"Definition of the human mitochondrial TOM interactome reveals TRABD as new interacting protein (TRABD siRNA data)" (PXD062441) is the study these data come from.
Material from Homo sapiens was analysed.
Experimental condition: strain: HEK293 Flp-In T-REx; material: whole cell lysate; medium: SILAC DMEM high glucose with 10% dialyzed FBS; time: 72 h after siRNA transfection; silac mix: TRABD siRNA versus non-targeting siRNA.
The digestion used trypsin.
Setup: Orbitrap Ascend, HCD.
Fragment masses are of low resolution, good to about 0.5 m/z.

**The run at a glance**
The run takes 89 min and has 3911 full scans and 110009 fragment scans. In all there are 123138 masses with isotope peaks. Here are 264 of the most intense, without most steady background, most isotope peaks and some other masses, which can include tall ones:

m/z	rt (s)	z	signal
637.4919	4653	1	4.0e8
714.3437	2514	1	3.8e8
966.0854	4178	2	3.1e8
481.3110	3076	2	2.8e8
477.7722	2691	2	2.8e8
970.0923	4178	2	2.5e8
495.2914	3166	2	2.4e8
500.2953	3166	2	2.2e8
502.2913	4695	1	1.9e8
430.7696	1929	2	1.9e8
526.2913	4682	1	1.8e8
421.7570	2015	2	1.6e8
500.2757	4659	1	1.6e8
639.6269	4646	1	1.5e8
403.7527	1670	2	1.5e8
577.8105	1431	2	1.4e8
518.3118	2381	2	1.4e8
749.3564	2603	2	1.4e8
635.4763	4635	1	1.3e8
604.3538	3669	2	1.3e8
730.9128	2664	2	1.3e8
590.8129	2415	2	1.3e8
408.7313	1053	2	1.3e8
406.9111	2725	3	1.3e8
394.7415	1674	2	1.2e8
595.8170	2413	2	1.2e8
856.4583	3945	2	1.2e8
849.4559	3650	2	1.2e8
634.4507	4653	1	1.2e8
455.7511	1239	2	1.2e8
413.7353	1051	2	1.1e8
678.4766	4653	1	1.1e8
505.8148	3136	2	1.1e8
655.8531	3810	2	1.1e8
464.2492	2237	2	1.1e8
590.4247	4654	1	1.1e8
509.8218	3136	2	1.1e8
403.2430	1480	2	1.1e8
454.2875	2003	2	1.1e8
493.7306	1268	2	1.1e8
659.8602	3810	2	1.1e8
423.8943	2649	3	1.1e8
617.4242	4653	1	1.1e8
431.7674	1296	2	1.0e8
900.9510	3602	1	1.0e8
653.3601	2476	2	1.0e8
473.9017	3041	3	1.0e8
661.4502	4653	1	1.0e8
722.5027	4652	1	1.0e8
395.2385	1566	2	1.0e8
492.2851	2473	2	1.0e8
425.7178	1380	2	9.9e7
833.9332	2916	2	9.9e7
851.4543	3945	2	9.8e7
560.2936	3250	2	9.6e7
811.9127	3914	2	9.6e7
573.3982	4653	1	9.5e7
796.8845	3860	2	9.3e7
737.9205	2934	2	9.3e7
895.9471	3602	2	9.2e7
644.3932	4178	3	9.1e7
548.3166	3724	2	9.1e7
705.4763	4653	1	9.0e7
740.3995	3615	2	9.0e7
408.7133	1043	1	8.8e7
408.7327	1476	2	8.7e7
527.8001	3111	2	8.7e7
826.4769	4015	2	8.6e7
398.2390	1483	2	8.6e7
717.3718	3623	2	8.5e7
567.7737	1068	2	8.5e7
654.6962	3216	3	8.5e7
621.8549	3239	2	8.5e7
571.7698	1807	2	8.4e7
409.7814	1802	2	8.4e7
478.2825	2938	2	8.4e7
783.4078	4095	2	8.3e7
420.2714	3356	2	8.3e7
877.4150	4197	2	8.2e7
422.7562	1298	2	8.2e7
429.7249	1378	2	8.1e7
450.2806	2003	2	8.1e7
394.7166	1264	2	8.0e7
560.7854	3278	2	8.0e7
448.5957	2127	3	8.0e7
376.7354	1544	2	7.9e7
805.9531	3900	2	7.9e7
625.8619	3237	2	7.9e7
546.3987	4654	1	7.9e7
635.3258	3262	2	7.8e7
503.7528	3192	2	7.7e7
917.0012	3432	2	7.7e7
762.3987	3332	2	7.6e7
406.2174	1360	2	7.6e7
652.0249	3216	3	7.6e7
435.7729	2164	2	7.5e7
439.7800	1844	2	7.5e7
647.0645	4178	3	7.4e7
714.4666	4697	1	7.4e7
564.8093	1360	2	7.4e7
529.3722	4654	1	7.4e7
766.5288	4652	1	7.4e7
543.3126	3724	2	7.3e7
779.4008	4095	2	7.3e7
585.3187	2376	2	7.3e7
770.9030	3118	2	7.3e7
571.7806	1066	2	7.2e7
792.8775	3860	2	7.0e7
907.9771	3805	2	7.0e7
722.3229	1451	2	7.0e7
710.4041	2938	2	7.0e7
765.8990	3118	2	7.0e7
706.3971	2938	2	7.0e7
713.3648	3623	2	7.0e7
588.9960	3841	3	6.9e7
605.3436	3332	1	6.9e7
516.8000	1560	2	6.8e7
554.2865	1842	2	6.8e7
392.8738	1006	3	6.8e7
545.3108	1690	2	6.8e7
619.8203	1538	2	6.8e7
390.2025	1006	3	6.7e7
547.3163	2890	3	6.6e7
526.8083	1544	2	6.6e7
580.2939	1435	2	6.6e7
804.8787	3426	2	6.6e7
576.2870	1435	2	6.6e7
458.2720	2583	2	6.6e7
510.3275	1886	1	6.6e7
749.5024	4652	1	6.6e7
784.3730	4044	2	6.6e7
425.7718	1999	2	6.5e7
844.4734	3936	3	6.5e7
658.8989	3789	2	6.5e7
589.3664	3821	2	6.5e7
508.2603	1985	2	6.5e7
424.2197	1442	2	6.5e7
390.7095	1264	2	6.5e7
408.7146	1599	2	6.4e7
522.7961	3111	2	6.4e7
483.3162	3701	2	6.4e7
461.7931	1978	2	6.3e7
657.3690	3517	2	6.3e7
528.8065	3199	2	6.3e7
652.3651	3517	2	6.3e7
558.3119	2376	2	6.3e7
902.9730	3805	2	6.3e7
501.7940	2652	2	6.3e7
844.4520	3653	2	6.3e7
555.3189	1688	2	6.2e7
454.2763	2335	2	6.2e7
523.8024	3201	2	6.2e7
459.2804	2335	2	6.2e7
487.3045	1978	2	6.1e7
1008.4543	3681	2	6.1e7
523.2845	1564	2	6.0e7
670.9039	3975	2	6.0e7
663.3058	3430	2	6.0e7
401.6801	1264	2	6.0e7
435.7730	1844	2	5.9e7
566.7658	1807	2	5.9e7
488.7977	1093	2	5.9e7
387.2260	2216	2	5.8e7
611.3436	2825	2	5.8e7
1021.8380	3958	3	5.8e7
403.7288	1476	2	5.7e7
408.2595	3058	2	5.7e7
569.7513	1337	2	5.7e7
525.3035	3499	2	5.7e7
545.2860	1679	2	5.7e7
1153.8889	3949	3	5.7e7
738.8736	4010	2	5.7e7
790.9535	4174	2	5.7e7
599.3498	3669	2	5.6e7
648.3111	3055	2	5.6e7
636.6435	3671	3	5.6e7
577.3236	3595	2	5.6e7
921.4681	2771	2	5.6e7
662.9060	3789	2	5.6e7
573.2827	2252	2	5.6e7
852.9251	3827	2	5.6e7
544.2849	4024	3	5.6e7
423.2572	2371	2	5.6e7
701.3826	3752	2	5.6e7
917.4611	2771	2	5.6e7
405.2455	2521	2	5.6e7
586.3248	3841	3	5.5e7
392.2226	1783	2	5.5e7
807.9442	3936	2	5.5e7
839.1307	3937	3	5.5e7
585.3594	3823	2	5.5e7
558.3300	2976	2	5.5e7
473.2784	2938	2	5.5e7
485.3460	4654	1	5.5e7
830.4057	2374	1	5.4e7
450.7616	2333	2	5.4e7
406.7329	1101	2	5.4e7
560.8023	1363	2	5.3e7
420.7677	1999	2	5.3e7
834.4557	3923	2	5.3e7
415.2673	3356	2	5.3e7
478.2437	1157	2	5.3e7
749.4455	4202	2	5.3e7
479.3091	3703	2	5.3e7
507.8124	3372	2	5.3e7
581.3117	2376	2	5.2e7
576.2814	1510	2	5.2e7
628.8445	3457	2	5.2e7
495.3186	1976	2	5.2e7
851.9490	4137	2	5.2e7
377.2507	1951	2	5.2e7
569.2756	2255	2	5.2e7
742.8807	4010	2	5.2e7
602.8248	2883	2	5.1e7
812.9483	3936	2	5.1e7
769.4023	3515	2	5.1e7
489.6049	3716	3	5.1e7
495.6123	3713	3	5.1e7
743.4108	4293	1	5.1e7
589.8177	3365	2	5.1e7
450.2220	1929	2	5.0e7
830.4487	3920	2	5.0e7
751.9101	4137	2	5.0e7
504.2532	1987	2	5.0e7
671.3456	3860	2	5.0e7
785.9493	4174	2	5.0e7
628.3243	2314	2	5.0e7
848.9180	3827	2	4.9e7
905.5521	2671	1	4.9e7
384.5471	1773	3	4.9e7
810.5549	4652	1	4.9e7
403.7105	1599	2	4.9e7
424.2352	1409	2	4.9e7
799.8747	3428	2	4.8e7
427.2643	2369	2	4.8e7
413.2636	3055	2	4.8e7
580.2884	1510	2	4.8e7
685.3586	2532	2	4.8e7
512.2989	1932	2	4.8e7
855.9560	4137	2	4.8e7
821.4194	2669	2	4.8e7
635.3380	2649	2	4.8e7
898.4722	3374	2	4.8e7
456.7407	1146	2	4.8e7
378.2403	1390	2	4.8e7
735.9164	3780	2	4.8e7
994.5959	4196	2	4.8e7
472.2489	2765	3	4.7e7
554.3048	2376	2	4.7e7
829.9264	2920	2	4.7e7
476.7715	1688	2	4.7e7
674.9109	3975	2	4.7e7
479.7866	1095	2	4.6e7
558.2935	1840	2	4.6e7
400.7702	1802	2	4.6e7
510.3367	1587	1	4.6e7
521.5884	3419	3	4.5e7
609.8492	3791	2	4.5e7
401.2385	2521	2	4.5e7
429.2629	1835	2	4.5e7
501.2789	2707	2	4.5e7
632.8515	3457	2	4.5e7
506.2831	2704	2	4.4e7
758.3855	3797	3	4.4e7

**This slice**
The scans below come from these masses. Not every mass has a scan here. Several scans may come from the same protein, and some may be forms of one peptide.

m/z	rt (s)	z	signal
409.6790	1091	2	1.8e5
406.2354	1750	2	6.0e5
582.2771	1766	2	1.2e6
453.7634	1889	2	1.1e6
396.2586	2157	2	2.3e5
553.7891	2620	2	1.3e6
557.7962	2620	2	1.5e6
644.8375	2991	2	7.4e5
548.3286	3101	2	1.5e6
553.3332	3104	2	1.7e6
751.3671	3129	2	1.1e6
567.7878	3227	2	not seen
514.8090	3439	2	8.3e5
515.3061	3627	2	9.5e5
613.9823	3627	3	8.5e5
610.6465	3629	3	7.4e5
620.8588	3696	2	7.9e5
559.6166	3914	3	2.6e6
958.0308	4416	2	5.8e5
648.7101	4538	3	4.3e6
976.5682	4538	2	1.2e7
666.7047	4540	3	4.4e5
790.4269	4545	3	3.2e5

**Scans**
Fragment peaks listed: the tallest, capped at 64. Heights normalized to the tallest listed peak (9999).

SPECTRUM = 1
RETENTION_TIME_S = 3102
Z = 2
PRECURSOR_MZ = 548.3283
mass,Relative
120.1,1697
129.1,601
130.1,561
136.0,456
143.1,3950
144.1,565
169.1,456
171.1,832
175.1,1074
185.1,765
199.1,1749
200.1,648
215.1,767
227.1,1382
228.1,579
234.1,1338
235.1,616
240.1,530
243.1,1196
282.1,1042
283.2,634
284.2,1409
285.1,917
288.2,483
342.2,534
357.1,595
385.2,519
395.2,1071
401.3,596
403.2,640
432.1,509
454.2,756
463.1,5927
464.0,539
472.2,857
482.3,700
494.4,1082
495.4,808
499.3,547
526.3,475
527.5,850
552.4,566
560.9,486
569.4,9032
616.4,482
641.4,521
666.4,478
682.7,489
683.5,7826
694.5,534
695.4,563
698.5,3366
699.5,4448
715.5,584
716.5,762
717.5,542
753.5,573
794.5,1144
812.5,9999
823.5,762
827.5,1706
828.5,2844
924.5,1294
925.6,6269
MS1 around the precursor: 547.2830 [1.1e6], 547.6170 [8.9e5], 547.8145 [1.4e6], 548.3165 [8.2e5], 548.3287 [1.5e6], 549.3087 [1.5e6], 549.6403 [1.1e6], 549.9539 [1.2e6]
Best match: GLIENPALLR
Confidence in the match: 99%
Alternatives: none in contention
Explained peaks:
y7	812.5
y5	569.4
y6	683.5
y8	925.6
y8^2	463.1
a2	143.1
b3	284.2
y7-H2O	794.5
y1	175.1
b4-H2O	395.2
y4	472.2
b5	527.5
b2	171.1
y3	401.3
y5-NH3	552.4
b7	695.4
a5	499.3
a4	385.2
y2	288.2
y6-NH3	666.4

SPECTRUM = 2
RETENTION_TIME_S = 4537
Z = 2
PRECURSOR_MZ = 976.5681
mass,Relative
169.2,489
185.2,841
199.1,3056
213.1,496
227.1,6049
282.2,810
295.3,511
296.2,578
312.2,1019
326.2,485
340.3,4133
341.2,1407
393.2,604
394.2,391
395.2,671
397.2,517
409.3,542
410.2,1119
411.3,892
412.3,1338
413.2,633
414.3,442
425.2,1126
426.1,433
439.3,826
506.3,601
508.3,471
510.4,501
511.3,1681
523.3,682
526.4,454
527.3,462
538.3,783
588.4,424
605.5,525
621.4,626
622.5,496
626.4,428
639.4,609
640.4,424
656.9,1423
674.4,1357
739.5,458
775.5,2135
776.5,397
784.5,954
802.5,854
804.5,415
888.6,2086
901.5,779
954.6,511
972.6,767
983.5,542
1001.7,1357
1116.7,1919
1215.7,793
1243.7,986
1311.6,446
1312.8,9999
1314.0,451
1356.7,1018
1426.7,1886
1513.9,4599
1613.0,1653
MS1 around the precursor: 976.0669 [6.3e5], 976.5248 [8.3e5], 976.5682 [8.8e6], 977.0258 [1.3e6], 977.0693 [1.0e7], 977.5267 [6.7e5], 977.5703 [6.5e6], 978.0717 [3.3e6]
Best match: LLIVSNPVDILTYVAWK[Label:13C(6)15N(2)]
Confidence in the match: 85%
Alternatives: LIIVSNPVDILTYVAWK[Label:13C(6)15N(2)] - 15%
The sequence fits with Ile and with Leu.
Explained peaks (best match):
y11	1312.8
b2	227.1
y13	1513.9
b3	340.3
a2	199.1
y6	775.5
y7	888.6
y9	1116.7
y12	1426.7
y4	511.3
y14	1613.0
y11^2	656.9
y2	341.2
y5	674.4
y8	1001.7
y3	412.3
a3	312.2
b4	439.3
y10	1215.7
y3-NH3	395.2
b5-H2O	508.3
b5	526.4
y11 13C	1314.0
b6	640.4
y6 13C	776.5

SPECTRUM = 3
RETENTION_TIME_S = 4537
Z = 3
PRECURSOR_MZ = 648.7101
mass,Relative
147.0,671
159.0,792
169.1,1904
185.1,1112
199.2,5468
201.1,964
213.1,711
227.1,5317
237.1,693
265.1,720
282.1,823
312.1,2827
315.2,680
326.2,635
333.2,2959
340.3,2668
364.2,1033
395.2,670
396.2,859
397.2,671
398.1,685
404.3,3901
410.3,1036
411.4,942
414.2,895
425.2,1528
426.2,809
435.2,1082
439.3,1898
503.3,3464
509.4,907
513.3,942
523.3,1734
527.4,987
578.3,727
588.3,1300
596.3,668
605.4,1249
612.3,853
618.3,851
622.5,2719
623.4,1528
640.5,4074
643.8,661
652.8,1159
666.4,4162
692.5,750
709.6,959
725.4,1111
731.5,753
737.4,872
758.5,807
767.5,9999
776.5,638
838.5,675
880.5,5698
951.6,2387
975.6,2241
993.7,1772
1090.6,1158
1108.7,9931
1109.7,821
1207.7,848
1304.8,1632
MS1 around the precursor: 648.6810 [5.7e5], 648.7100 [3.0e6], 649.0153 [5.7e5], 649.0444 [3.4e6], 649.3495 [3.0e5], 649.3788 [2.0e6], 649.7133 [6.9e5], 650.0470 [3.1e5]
Against scan 2, this peptide measures about 8.01 Da lighter. Shared peaks include scan 2's b2, b3, b4 and b6. Shifted by that mass: that scan's y2 to 333.2, y3 to 404.3, y4 to 503.3, y5 to 666.4, y6 to 767.5.
Best match: LLIVSNPVDILTYVAWK
Confidence in the match: 90%
Alternatives: LIIVSNPVDILTYVAWK - 5%
The sequence fits with Ile and with Leu.
Explained peaks (best match):
y6	767.5
y9	1108.7
y7	880.5
a2	199.2
b2	227.1
y5	666.4
b6	640.5
y3	404.3
y4	503.3
y2	333.2
b6-H2O	622.5
b3	340.3
b9	951.6
y8-H2O	975.6
b4	439.3
y8	993.7
y11	1304.8
y11^2	652.8
y9-H2O	1090.6
b7	737.4
y10	1207.7
y9 13C	1109.7
immonium W	159.0
y2-H2O	315.2
y1	147.0

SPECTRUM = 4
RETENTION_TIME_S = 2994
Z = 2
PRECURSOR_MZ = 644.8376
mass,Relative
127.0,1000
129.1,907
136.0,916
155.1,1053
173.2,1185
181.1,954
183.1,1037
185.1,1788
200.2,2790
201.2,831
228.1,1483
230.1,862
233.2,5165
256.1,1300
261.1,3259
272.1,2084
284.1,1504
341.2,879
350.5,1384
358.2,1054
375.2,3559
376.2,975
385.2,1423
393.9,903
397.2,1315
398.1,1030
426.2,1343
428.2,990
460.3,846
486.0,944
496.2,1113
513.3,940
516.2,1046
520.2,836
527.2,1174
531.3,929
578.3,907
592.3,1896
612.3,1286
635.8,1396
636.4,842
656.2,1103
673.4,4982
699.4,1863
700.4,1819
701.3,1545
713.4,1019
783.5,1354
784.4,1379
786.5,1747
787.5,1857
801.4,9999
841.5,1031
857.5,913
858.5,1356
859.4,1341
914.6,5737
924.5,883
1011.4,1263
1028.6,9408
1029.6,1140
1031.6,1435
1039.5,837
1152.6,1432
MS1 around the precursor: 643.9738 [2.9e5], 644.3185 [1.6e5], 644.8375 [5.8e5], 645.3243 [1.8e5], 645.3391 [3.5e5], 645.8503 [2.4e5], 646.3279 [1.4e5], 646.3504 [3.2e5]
Best match: FLNIQC[Carbamidomethyl]QLSR[Label:13C(6)15N(4)]
Confidence in the match: 99%
Alternatives: none in contention
Explained peaks:
y6	801.4
y8	1028.6
y7	914.6
a2	233.2
y5	673.4
b3	375.2
b2	261.1
y2	272.1
y1	185.1
y3	385.2
precursor-H2O^2	635.8
y8-NH3	1011.4
y8 13C	1029.6
y4-NH3	496.2
b3-NH3	358.2
b3 13C	376.2
y4	513.3
a4	460.3

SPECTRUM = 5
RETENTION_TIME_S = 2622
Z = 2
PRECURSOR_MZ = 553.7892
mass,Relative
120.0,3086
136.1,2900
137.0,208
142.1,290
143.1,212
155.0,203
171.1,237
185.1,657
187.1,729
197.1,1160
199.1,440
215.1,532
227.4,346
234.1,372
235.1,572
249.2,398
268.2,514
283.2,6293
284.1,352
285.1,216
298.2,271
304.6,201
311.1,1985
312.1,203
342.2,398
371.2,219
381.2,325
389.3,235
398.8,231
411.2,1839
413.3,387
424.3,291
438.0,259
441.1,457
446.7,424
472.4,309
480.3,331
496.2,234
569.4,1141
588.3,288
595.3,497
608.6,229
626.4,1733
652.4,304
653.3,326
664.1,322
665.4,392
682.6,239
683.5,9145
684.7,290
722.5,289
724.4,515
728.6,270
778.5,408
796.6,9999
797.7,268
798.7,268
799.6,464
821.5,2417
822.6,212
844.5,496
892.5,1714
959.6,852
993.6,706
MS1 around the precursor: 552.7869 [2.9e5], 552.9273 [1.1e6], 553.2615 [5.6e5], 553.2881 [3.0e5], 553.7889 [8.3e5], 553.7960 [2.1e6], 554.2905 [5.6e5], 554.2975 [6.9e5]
Best match: LTAPEDVFSK
Confidence in the match: 99%
Alternatives: none in contention
Explained peaks:
immonium F	120.0
y7	821.5
y7^2	411.2
y8	892.5
b2-H2O	197.1
a2	187.1
y9	993.6
b2	215.1
y6	724.4
b3-H2O	268.2
y5	595.3
y2	234.1
y4	480.3
y3	381.2
y5^2	298.2
y7 13C	822.6

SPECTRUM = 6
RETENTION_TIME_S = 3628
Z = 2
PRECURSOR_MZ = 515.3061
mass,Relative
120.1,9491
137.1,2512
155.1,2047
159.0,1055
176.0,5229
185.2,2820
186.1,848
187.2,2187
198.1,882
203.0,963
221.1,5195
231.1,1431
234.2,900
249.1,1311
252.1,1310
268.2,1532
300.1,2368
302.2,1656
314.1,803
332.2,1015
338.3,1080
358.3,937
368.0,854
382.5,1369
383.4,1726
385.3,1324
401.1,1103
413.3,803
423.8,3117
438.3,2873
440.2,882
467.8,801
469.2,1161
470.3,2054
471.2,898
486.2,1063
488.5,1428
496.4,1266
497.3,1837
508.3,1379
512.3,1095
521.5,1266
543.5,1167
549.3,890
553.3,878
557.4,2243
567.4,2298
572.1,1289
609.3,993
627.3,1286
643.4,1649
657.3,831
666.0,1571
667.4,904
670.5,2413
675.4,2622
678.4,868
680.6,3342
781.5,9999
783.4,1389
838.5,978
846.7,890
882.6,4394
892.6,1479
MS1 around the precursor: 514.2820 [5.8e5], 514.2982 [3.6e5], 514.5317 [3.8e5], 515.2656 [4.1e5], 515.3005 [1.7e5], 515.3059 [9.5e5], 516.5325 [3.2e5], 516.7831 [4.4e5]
Best match: FTTLEGLLK[Label:13C(6)15N(2)]
Confidence in the match: 99%
Alternatives: none in contention
Explained peaks:
y7	781.5
a2	221.1
y8	882.6
y6	680.6
y4	438.3
y1-H2O	137.1
y5	567.4
y1	155.1
y2	268.2
b2-H2O	231.1
b2	249.1
b3-H2O	332.2

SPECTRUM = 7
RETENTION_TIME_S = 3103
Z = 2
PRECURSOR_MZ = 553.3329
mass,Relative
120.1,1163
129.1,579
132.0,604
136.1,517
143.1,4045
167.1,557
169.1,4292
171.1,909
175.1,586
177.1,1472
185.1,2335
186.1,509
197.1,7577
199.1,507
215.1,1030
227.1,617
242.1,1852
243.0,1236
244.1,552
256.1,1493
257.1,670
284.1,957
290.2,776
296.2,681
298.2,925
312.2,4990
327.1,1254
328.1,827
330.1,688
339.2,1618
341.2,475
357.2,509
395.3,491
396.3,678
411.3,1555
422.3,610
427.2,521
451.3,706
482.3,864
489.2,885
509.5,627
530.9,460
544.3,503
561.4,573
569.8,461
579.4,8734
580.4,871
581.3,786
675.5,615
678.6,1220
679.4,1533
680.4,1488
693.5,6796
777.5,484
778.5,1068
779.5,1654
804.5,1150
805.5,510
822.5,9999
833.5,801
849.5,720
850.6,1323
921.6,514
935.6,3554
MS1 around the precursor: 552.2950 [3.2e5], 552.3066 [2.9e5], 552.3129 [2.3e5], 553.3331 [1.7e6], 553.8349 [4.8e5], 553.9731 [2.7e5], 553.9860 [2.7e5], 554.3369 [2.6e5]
Relative to scan 1, this peptide measures about 10.01 Da heavier. Shared peaks include scan 1's b2 and b3. Shifted by that mass: scan 1's y1 to 185.1, y2 to 298.2, y3 to 411.3, y4 to 482.3, y5 to 579.4.
Best match: GLIENPALLR[Label:13C(6)15N(4)]
Confidence in the match: 99%
Alternatives: none in contention
Explained peaks:
y7	822.5
y5	579.4
y6	693.5
a2	143.1
y8	935.6
y1	185.1
y3	411.3
y7-H2O	804.5
b3	284.1
y2	298.2
b2	171.1
y5 13C	580.4
y4	482.3
y6-H2O	675.5
y5-H2O	561.4
y1-H2O	167.1
b9	921.6
b4-H2O	395.3

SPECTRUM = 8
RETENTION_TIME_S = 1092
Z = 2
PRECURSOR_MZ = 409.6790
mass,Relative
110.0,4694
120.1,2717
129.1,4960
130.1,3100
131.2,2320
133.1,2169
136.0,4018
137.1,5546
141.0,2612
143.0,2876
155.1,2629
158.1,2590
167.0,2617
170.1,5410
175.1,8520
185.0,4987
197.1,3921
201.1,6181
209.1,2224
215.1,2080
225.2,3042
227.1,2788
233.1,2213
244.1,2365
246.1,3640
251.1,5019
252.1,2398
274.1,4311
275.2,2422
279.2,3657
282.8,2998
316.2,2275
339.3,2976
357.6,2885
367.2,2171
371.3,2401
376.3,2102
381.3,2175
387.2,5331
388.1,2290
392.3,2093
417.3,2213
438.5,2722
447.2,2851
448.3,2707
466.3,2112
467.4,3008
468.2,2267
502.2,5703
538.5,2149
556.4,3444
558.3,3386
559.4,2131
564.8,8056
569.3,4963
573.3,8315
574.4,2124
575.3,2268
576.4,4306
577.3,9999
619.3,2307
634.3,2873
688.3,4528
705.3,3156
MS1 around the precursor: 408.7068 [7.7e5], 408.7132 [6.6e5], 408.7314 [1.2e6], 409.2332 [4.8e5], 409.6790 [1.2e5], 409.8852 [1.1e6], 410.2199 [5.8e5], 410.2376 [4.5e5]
Best match: NMADAMR[Label:13C(6)15N(4)]
Confidence in the match: 85%
Alternatives: none in contention
Explained peaks:
y5	573.3
y4	502.2
y3	387.2
y1	185.0
b2	246.1
b6	634.3
y2	316.2
y5 13C	574.4

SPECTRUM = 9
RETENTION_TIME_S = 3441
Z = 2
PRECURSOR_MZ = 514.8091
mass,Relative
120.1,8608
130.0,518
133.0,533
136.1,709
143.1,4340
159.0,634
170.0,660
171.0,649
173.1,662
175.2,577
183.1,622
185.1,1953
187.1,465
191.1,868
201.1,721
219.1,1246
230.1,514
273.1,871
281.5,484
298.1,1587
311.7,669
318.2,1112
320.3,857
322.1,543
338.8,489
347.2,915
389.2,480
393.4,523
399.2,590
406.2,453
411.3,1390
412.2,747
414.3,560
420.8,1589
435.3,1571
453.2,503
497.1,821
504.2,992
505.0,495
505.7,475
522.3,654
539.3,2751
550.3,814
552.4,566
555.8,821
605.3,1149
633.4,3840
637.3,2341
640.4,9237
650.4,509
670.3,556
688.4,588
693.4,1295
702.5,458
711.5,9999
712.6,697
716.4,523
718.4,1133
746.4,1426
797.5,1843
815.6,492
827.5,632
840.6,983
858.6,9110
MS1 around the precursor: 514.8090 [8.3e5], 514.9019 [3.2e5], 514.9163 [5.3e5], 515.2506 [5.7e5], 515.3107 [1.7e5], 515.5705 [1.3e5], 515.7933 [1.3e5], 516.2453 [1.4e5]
Best match: GLFATQLIR[Label:13C(6)15N(4)]
Confidence in the match: 99%
Alternatives: none in contention
Explained peaks:
y6	711.5
y5	640.4
y7	858.6
immonium F	120.1
a2	143.1
y4	539.3
y1	185.1
y7-H2O^2	420.8
y2	298.1
y3	411.3
y6-H2O	693.4
b3	318.2
y7-H2O	840.6
y6-H2O^2	347.2
y6 13C	712.6
y4-NH3	522.3
b8-NH3	827.5
b4	389.2

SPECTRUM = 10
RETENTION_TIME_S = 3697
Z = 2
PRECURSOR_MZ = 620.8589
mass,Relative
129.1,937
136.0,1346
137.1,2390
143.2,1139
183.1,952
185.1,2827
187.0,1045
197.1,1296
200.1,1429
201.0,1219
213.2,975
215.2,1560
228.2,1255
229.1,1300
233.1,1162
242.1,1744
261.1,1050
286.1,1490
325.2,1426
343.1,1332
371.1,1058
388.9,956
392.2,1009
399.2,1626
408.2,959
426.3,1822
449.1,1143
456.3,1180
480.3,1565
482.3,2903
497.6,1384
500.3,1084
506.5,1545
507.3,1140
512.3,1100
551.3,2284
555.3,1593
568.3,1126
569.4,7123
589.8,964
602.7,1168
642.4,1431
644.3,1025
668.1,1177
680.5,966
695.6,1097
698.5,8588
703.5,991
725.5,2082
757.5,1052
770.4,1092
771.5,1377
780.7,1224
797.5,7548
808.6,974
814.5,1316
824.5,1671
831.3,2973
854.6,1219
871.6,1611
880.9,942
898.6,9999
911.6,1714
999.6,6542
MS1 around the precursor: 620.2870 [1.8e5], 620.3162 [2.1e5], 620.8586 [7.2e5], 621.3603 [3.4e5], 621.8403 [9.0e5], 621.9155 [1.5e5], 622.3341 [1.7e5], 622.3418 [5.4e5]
Best match: GALTTVEGLITR[Label:13C(6)15N(4)]
Confidence in the match: 99%
Alternatives: none in contention
Explained peaks:
y8	898.6
y6	698.5
y7	797.5
y5	569.4
y9	999.6
y1	185.1
y5-H2O	551.3
b5-H2O	426.3
b3	242.1
b9-H2O	824.5
y3	399.2
y2	286.1
b4-H2O	325.2
b4	343.1
y4	512.3
y9^2	500.3
b2	129.1

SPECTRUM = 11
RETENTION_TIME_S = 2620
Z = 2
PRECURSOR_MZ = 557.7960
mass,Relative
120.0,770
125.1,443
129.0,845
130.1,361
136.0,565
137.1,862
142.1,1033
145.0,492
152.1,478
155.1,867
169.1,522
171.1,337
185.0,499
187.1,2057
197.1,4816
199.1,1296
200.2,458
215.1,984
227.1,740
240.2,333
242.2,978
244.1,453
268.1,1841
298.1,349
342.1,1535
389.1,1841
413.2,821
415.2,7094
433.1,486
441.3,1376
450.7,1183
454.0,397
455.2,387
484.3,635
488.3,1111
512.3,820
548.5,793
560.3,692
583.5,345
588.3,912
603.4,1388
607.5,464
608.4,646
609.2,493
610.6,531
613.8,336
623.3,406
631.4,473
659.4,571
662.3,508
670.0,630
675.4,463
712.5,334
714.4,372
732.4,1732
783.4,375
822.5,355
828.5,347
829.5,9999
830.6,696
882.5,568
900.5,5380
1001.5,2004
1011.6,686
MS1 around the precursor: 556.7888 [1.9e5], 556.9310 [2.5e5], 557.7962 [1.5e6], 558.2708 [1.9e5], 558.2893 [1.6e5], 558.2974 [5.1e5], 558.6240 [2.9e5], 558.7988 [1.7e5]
Against scan 5, this peptide measures about 8.01 Da heavier. Shared peaks include that scan's b2. Shifted by that mass: that scan's y2 to 242.2, y3 to 389.1, y4 to 488.3, y5 to 603.4, y6 to 732.4.
Best match: LTAPEDVFSK[Label:13C(6)15N(2)]
Confidence in the match: 99%
Alternatives: none in contention
Explained peaks:
y7	829.5
y7^2	415.2
y8	900.5
b2-H2O	197.1
a2	187.1
y9	1001.5
b3-H2O	268.1
y3	389.1
y6	732.4
y5	603.4
y8^2	450.7
y4	488.3
b2	215.1
y2	242.2
y1	155.1
y1-H2O	137.1
b5	512.3
immonium F	120.0
y7 13C	830.6
a5	484.3
y8-H2O	882.5
y6-H2O	714.4

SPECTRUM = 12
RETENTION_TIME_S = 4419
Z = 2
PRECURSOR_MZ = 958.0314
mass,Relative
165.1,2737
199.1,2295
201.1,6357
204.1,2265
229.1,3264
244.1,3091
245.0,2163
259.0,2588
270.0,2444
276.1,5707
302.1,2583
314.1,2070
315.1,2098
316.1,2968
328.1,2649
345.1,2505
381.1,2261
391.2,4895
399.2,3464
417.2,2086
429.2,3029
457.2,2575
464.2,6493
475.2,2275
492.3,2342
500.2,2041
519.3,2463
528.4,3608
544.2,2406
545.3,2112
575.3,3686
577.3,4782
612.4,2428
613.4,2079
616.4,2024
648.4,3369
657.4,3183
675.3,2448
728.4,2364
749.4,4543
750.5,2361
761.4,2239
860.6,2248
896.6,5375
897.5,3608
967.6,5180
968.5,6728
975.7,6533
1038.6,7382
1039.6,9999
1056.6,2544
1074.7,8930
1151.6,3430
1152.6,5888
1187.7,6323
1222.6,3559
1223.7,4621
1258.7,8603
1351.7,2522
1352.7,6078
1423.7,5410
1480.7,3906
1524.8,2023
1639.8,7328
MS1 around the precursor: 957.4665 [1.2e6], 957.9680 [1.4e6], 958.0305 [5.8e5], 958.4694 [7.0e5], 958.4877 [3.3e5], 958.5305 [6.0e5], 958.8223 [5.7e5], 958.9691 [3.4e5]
Best match: DLADELALVDVIEDK[Label:13C(6)15N(2)]LK[Label:13C(6)15N(2)]
Confidence in the match: 99%
Alternatives: none in contention
Explained peaks:
y9	1074.7
y11	1258.7
y8	975.7
a2	201.1
y10	1187.7
y5	648.4
b2	229.1
b6	657.4
y9-H2O	1056.6
y4	519.3
b5	544.2
b7	728.4
y7	860.6
y6	761.4

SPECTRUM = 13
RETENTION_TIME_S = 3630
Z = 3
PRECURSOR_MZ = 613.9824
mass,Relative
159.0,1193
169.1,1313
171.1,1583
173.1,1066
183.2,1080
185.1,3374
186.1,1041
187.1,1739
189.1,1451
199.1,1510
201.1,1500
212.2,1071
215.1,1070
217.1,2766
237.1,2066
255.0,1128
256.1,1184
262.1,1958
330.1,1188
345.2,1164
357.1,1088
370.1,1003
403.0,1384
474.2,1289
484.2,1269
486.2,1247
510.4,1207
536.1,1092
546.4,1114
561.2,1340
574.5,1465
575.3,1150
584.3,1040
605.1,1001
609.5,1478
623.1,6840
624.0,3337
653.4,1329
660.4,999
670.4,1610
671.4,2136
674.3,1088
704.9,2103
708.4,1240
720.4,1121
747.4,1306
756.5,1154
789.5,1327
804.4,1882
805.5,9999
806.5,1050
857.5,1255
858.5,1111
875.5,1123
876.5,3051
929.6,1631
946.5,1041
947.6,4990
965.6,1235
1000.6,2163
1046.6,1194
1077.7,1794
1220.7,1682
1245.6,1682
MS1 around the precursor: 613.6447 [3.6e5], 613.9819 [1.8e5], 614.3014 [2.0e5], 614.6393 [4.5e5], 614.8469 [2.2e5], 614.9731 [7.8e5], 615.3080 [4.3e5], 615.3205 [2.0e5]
Best match: ANSFTVSSVAAPSWLHR[Label:13C(6)15N(4)]
Confidence in the match: 99%
Alternatives: none in contention
Explained peaks:
y6	805.5
y8	947.6
y1	185.1
y7	876.5
y11	1220.7
y8-H2O	929.6
b2-NH3	169.1
y5	708.4
y9	1046.6
immonium W	159.0
b9-H2O	875.5
y6 13C	806.5
b10-H2O	946.5
y12^2	660.4

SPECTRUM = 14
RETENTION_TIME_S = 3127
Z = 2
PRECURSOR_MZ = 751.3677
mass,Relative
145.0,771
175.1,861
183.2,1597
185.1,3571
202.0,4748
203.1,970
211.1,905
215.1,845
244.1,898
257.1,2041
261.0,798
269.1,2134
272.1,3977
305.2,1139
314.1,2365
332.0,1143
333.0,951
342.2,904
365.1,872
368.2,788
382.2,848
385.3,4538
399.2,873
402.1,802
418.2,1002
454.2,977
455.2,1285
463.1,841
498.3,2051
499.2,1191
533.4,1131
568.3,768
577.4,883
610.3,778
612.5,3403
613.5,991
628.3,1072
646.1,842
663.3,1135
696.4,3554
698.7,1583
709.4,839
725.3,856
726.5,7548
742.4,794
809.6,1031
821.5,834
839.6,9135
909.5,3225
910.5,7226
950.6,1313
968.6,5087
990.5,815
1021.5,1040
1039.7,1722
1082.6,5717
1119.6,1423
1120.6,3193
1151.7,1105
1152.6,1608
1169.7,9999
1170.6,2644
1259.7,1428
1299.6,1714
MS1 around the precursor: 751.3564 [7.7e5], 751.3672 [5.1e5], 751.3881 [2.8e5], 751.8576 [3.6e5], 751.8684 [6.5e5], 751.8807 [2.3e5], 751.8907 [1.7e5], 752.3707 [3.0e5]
Best match: SGGMSNELNNIISR[Label:13C(6)15N(4)]
Confidence in the match: 99%
Alternatives: none in contention
Explained peaks:
y10	1169.7
y7	839.6
y6	726.5
y9	1082.6
y8	968.6
b3	202.0
y3	385.3
y2	272.1
y1	185.1
y5	612.5
y10 13C	1170.6
y4	498.3
b13-H2O	1299.6
y10-NH3	1152.6
a4	305.2
b7	663.3
y10-H2O	1151.7
y5 13C	613.5
y6-NH3	709.4
y7-H2O	821.5
b5-H2O	402.1
precursor-H2O^2	742.4
y3-NH3	368.2
b2	145.0

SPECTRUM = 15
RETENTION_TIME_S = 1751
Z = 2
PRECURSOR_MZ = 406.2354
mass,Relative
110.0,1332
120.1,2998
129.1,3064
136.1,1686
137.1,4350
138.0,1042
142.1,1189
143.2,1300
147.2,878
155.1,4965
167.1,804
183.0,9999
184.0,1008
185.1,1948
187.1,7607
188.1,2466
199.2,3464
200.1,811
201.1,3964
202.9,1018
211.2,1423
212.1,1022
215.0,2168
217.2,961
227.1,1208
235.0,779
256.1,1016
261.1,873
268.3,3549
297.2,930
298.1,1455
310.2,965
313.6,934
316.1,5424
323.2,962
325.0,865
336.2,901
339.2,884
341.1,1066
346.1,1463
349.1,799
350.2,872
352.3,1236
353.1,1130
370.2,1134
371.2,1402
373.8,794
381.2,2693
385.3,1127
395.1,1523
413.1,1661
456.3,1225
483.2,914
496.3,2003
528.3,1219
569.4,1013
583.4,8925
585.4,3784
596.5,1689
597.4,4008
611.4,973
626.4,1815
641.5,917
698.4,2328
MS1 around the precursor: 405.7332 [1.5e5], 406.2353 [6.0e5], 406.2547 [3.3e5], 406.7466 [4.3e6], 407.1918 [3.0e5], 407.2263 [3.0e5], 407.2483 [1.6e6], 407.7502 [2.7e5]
Best match: EVSDLIK[Label:13C(6)15N(2)]
Confidence in the match: 99%
Alternatives: none in contention
Explained peaks:
y5	583.4
b3	316.1
y1	155.1
y1-H2O	137.1
a2	201.1
y2	268.3
y3	381.2
y4	496.3
b4-H2O	413.1
b3-H2O	298.1
b2-H2O	211.2

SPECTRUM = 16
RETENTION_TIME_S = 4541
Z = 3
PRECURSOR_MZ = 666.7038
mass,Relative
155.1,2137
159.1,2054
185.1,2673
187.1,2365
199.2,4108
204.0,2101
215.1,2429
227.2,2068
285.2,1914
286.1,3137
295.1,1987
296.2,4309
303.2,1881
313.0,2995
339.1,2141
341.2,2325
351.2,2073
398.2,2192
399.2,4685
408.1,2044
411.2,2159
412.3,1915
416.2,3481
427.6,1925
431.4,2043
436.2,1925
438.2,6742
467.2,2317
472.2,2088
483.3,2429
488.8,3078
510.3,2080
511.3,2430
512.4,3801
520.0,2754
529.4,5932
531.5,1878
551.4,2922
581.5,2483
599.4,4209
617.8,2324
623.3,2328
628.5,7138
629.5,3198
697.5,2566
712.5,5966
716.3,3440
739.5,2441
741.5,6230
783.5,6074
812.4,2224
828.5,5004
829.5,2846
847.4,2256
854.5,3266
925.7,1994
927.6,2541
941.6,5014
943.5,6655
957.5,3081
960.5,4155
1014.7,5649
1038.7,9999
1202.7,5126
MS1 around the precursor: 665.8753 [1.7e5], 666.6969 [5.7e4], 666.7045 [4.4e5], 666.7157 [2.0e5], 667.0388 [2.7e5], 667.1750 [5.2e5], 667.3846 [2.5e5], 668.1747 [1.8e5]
Best match: ITVVGVGAVGMAC[Carbamidomethyl]AISILMK[Label:13C(6)15N(2)]
Confidence in the match: 99%
Alternatives: none in contention
Explained peaks:
y8	943.5
y7	783.5
y6	712.5
y9	1014.7
y11	1202.7
y3	399.2
b3-H2O	296.2
y5	599.4
y4	512.4
y2	286.1
b6-H2O	551.4
b8	697.5
y5-H2O	581.5
b2	215.1
a2	187.1
y1	155.1
b10^2	427.6

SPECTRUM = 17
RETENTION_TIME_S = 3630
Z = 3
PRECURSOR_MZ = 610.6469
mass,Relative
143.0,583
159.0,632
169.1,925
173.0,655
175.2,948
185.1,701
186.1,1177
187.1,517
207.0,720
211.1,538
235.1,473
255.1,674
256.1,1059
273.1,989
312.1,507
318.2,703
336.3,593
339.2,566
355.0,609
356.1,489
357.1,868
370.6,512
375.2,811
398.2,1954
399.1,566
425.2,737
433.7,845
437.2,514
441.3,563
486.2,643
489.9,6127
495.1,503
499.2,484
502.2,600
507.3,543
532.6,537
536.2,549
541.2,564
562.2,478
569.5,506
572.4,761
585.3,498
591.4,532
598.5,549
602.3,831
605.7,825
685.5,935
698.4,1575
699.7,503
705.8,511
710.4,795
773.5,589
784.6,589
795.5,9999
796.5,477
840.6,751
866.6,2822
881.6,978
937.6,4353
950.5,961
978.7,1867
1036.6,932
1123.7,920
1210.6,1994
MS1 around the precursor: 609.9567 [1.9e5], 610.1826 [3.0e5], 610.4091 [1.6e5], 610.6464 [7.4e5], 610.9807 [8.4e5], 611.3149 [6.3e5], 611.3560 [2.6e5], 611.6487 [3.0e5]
Against scan 13, this peptide measures about 10.01 Da lighter. Moved by the same mass: scan 13's y1 to 175.2, y5 to 698.4, y6 to 795.5, y7 to 866.6, y8 to 937.6.
Best match: ANSFTVSSVAAPSWLHR
Confidence in the match: 99%
Alternatives: none in contention
Explained peaks:
y6	795.5
y8	937.6
y7	866.6
y11	1210.6
y5	698.4
b2	186.1
b3-NH3	256.1
b3	273.1
y1	175.2
y9	1036.6
b2-NH3	169.1
y10	1123.7
y7^2	433.7
b6-H2O	602.3
y11^2	605.7
y3	425.2
b3-H2O	255.1
immonium W	159.0
y2	312.1
y6 13C	796.5

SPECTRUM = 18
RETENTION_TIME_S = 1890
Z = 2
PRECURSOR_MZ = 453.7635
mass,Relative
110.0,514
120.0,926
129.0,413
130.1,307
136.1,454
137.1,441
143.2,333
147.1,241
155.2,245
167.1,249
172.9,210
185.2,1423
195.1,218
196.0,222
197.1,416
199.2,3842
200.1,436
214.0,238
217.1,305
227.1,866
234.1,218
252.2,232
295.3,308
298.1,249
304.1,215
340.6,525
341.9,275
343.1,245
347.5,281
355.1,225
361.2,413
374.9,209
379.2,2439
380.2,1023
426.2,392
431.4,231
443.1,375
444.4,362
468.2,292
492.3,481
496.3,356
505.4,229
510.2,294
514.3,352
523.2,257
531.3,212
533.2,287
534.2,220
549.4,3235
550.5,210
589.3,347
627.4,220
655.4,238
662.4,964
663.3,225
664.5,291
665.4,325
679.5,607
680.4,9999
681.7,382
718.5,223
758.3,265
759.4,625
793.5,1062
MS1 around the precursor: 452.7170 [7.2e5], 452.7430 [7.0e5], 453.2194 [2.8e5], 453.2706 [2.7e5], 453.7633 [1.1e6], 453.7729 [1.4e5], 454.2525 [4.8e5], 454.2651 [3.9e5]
Best match: LIMGIGHR[Label:13C(6)15N(4)]
Confidence in the match: 99%
Alternatives: none in contention
Explained peaks:
y6	680.4
a2	199.2
y5	549.4
y3	379.2
y1	185.2
y7	793.5
y6-H2O	662.4
b2	227.1
immonium H	110.0
y4	492.3
y3-H2O	361.2
y1-H2O	167.1
y5 13C	550.5

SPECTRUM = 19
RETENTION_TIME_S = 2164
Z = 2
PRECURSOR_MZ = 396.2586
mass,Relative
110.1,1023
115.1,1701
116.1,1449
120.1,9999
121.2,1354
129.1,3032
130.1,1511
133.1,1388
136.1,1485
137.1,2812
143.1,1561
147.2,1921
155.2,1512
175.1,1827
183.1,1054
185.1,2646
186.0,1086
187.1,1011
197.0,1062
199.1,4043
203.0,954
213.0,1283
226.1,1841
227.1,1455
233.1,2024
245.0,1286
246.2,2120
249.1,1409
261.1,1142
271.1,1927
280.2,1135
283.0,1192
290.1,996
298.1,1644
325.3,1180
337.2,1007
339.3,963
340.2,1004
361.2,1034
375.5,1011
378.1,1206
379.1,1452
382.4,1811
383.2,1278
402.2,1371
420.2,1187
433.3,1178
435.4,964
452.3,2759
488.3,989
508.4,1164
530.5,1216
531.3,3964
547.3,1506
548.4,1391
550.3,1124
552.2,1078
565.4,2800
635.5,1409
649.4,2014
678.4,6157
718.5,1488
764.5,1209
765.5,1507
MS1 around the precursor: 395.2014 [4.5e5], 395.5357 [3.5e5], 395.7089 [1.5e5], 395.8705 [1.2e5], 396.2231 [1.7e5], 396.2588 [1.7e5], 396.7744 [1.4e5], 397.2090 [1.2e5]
Best match: LILPEAK[Label:13C(6)15N(2)]
Confidence in the match: 98%
Alternatives: none in contention
Explained peaks:
y6	678.4
a2	199.1
y1-H2O	137.1
y5	565.4
y4	452.3
y2	226.1
y1	155.2
y5-H2O	547.3
y3-H2O	337.2

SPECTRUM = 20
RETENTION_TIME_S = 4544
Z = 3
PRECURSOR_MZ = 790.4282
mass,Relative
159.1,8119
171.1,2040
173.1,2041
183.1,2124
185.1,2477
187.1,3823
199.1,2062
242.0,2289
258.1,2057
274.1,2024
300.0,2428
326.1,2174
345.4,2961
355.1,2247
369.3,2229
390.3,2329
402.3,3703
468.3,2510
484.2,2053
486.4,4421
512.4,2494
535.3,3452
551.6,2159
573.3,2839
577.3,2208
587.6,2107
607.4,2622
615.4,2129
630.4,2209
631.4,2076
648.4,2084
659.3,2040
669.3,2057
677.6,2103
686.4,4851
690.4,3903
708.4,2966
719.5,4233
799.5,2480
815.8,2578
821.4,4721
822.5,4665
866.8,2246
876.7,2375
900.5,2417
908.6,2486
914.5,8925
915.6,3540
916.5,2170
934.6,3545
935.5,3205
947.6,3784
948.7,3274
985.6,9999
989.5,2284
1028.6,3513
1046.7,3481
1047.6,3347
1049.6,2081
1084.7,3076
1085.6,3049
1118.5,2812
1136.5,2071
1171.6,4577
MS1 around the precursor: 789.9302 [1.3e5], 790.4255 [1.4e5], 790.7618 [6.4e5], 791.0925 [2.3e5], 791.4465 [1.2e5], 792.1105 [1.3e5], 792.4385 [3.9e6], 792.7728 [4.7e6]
Best match: LK[Label:13C(6)15N(2)]GYTSWAIGLSVADLAESIMK[Label:13C(6)15N(2)]
Confidence in the match: 99%
Alternatives: none in contention
Explained peaks:
y9	985.6
y8	914.5
immonium W	159.1
y6	686.4
y11	1171.6
y4	486.4
b9	1028.6
y10	1084.7
y4-H2O	468.3
y7	799.5
a6	630.4
y11-H2O^2	577.3
y5	615.4

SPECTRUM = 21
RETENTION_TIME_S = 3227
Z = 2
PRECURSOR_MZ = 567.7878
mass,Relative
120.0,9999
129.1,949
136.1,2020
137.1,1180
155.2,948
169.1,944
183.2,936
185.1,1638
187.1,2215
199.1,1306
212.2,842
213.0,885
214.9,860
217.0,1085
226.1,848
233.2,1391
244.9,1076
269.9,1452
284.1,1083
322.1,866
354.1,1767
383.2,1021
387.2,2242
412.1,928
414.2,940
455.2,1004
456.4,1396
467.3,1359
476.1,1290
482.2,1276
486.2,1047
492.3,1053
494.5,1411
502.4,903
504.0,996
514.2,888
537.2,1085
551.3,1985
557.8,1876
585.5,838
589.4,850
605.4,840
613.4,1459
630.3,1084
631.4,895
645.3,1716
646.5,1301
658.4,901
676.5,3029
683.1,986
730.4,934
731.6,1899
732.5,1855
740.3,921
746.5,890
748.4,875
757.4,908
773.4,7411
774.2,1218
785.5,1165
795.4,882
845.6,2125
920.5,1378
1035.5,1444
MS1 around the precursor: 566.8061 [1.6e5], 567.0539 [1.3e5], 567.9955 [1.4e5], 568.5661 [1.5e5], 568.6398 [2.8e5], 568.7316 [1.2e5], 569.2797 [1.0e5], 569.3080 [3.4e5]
Best match: VDFPATWYK[Label:13C(6)15N(2)]
Confidence in the match: 99%
Alternatives: none in contention
Explained peaks:
immonium F	120.0
y6	773.4
y5	676.5
a2	187.1
immonium Y	136.1
b6-H2O	613.4
y8	1035.5
y7	920.5
y1	155.2
y5-H2O	658.4
b2	214.9
y4	605.4

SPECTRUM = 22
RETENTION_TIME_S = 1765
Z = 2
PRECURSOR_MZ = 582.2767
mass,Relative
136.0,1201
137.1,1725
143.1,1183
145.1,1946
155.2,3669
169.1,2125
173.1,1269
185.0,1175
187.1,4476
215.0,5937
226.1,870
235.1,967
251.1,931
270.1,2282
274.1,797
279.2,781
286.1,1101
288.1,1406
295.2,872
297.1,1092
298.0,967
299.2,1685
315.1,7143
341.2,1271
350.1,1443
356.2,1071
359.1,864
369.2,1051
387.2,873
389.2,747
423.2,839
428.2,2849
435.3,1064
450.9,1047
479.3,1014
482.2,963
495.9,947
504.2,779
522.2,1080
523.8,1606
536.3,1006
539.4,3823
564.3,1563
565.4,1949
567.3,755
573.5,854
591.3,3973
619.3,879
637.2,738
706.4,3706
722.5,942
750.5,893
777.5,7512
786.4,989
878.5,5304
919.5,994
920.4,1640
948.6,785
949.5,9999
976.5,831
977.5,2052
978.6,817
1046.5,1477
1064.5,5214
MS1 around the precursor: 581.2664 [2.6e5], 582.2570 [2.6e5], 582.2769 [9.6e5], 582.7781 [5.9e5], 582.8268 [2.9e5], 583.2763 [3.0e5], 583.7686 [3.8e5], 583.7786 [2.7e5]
Best match: VDATADYIC[Carbamidomethyl]K[Label:13C(6)15N(2)]
Confidence in the match: 99%
Alternatives: none in contention
Explained peaks:
y8	949.5
y6	777.5
y2	315.1
b2	215.0
y7	878.5
y9	1064.5
a2	187.1
y4	591.3
y5	706.4
y1	155.2
y3	428.2
y1-H2O	137.1
y9-H2O	1046.5
immonium Y	136.0
b3	286.1
y2-H2O	297.1
b4-H2O	369.2
b4	387.2
precursor-H2O^2	573.5
y6^2	389.2

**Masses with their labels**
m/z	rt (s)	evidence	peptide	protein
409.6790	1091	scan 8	NMADAMR[Label:13C(6)15N(4)]	ACLY
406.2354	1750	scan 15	EVSDLIK[Label:13C(6)15N(2)]	NUP205
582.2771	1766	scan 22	VDATADYIC[Carbamidomethyl]K[Label:13C(6)15N(2)]	ACLY
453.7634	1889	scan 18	LIMGIGHR[Label:13C(6)15N(4)]	ACLY
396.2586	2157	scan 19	LILPEAK[Label:13C(6)15N(2)]	OBSL1
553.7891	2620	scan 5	LTAPEDVFSK	NUP205
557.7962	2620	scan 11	LTAPEDVFSK[Label:13C(6)15N(2)]	NUP205
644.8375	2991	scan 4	FLNIQC[Carbamidomethyl]QLSR[Label:13C(6)15N(4)]	ERI1
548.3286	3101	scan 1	GLIENPALLR	NDUFB4
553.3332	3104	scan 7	GLIENPALLR[Label:13C(6)15N(4)]	NDUFB4
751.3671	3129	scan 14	SGGMSNELNNIISR[Label:13C(6)15N(4)]	ACLY
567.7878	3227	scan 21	VDFPATWYK[Label:13C(6)15N(2)]	OBSL1
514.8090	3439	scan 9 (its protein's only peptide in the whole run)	GLFATQLIR[Label:13C(6)15N(4)]	SMYD5 (rests on one peptide)
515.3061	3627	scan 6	FTTLEGLLK[Label:13C(6)15N(2)]	ZPR1
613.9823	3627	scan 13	ANSFTVSSVAAPSWLHR[Label:13C(6)15N(4)]	HDLBP
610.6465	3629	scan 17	ANSFTVSSVAAPSWLHR	HDLBP
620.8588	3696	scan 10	GALTTVEGLITR[Label:13C(6)15N(4)]	ZPR1
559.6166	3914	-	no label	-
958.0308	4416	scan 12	DLADELALVDVIEDK[Label:13C(6)15N(2)]LK[Label:13C(6)15N(2)]	LDHA
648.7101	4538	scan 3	LLIVSNPVDILTYVAWK	LDHA (or a close relative)
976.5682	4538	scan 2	LLIVSNPVDILTYVAWK[Label:13C(6)15N(2)]	LDHA (or a close relative)
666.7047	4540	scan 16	ITVVGVGAVGMAC[Carbamidomethyl]AISILMK[Label:13C(6)15N(2)]	LDHA
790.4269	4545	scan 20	LK[Label:13C(6)15N(2)]GYTSWAIGLSVADLAESIMK[Label:13C(6)15N(2)]	LDHA

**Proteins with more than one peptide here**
- Scans 2, 3, 12, 16 and 20: 4 peptides of L-lactate dehydrogenase A chain (LDHA, P00338). These scans cover residues 23-59, 133-149 and 244-265 of its 332 residues. 1 of the peptides could also come from a close relative.
- Scans 5, 11 and 15: 2 peptides of Nuclear pore complex protein Nup205 (NUP205, Q92621). These scans cover residues 216-222 and 1452-1461 of its 2012 residues.
- Scans 6 and 10: 2 peptides of Zinc finger protein ZPR1 (ZPR1, O75312). These scans cover residues 141-152 and 351-359 of its 459 residues.
- Scans 8, 14, 18 and 22: 4 peptides of ATP-citrate synthase (ACLY, P53396). These scans cover residues 221-230, 555-561, 663-676 and 969-976 of its 1101 residues.
- Scans 19 and 21: 2 peptides of Obscurin-like protein 1 (OBSL1, O75147). These scans cover residues 743-751 and 773-779 of its 1896 residues.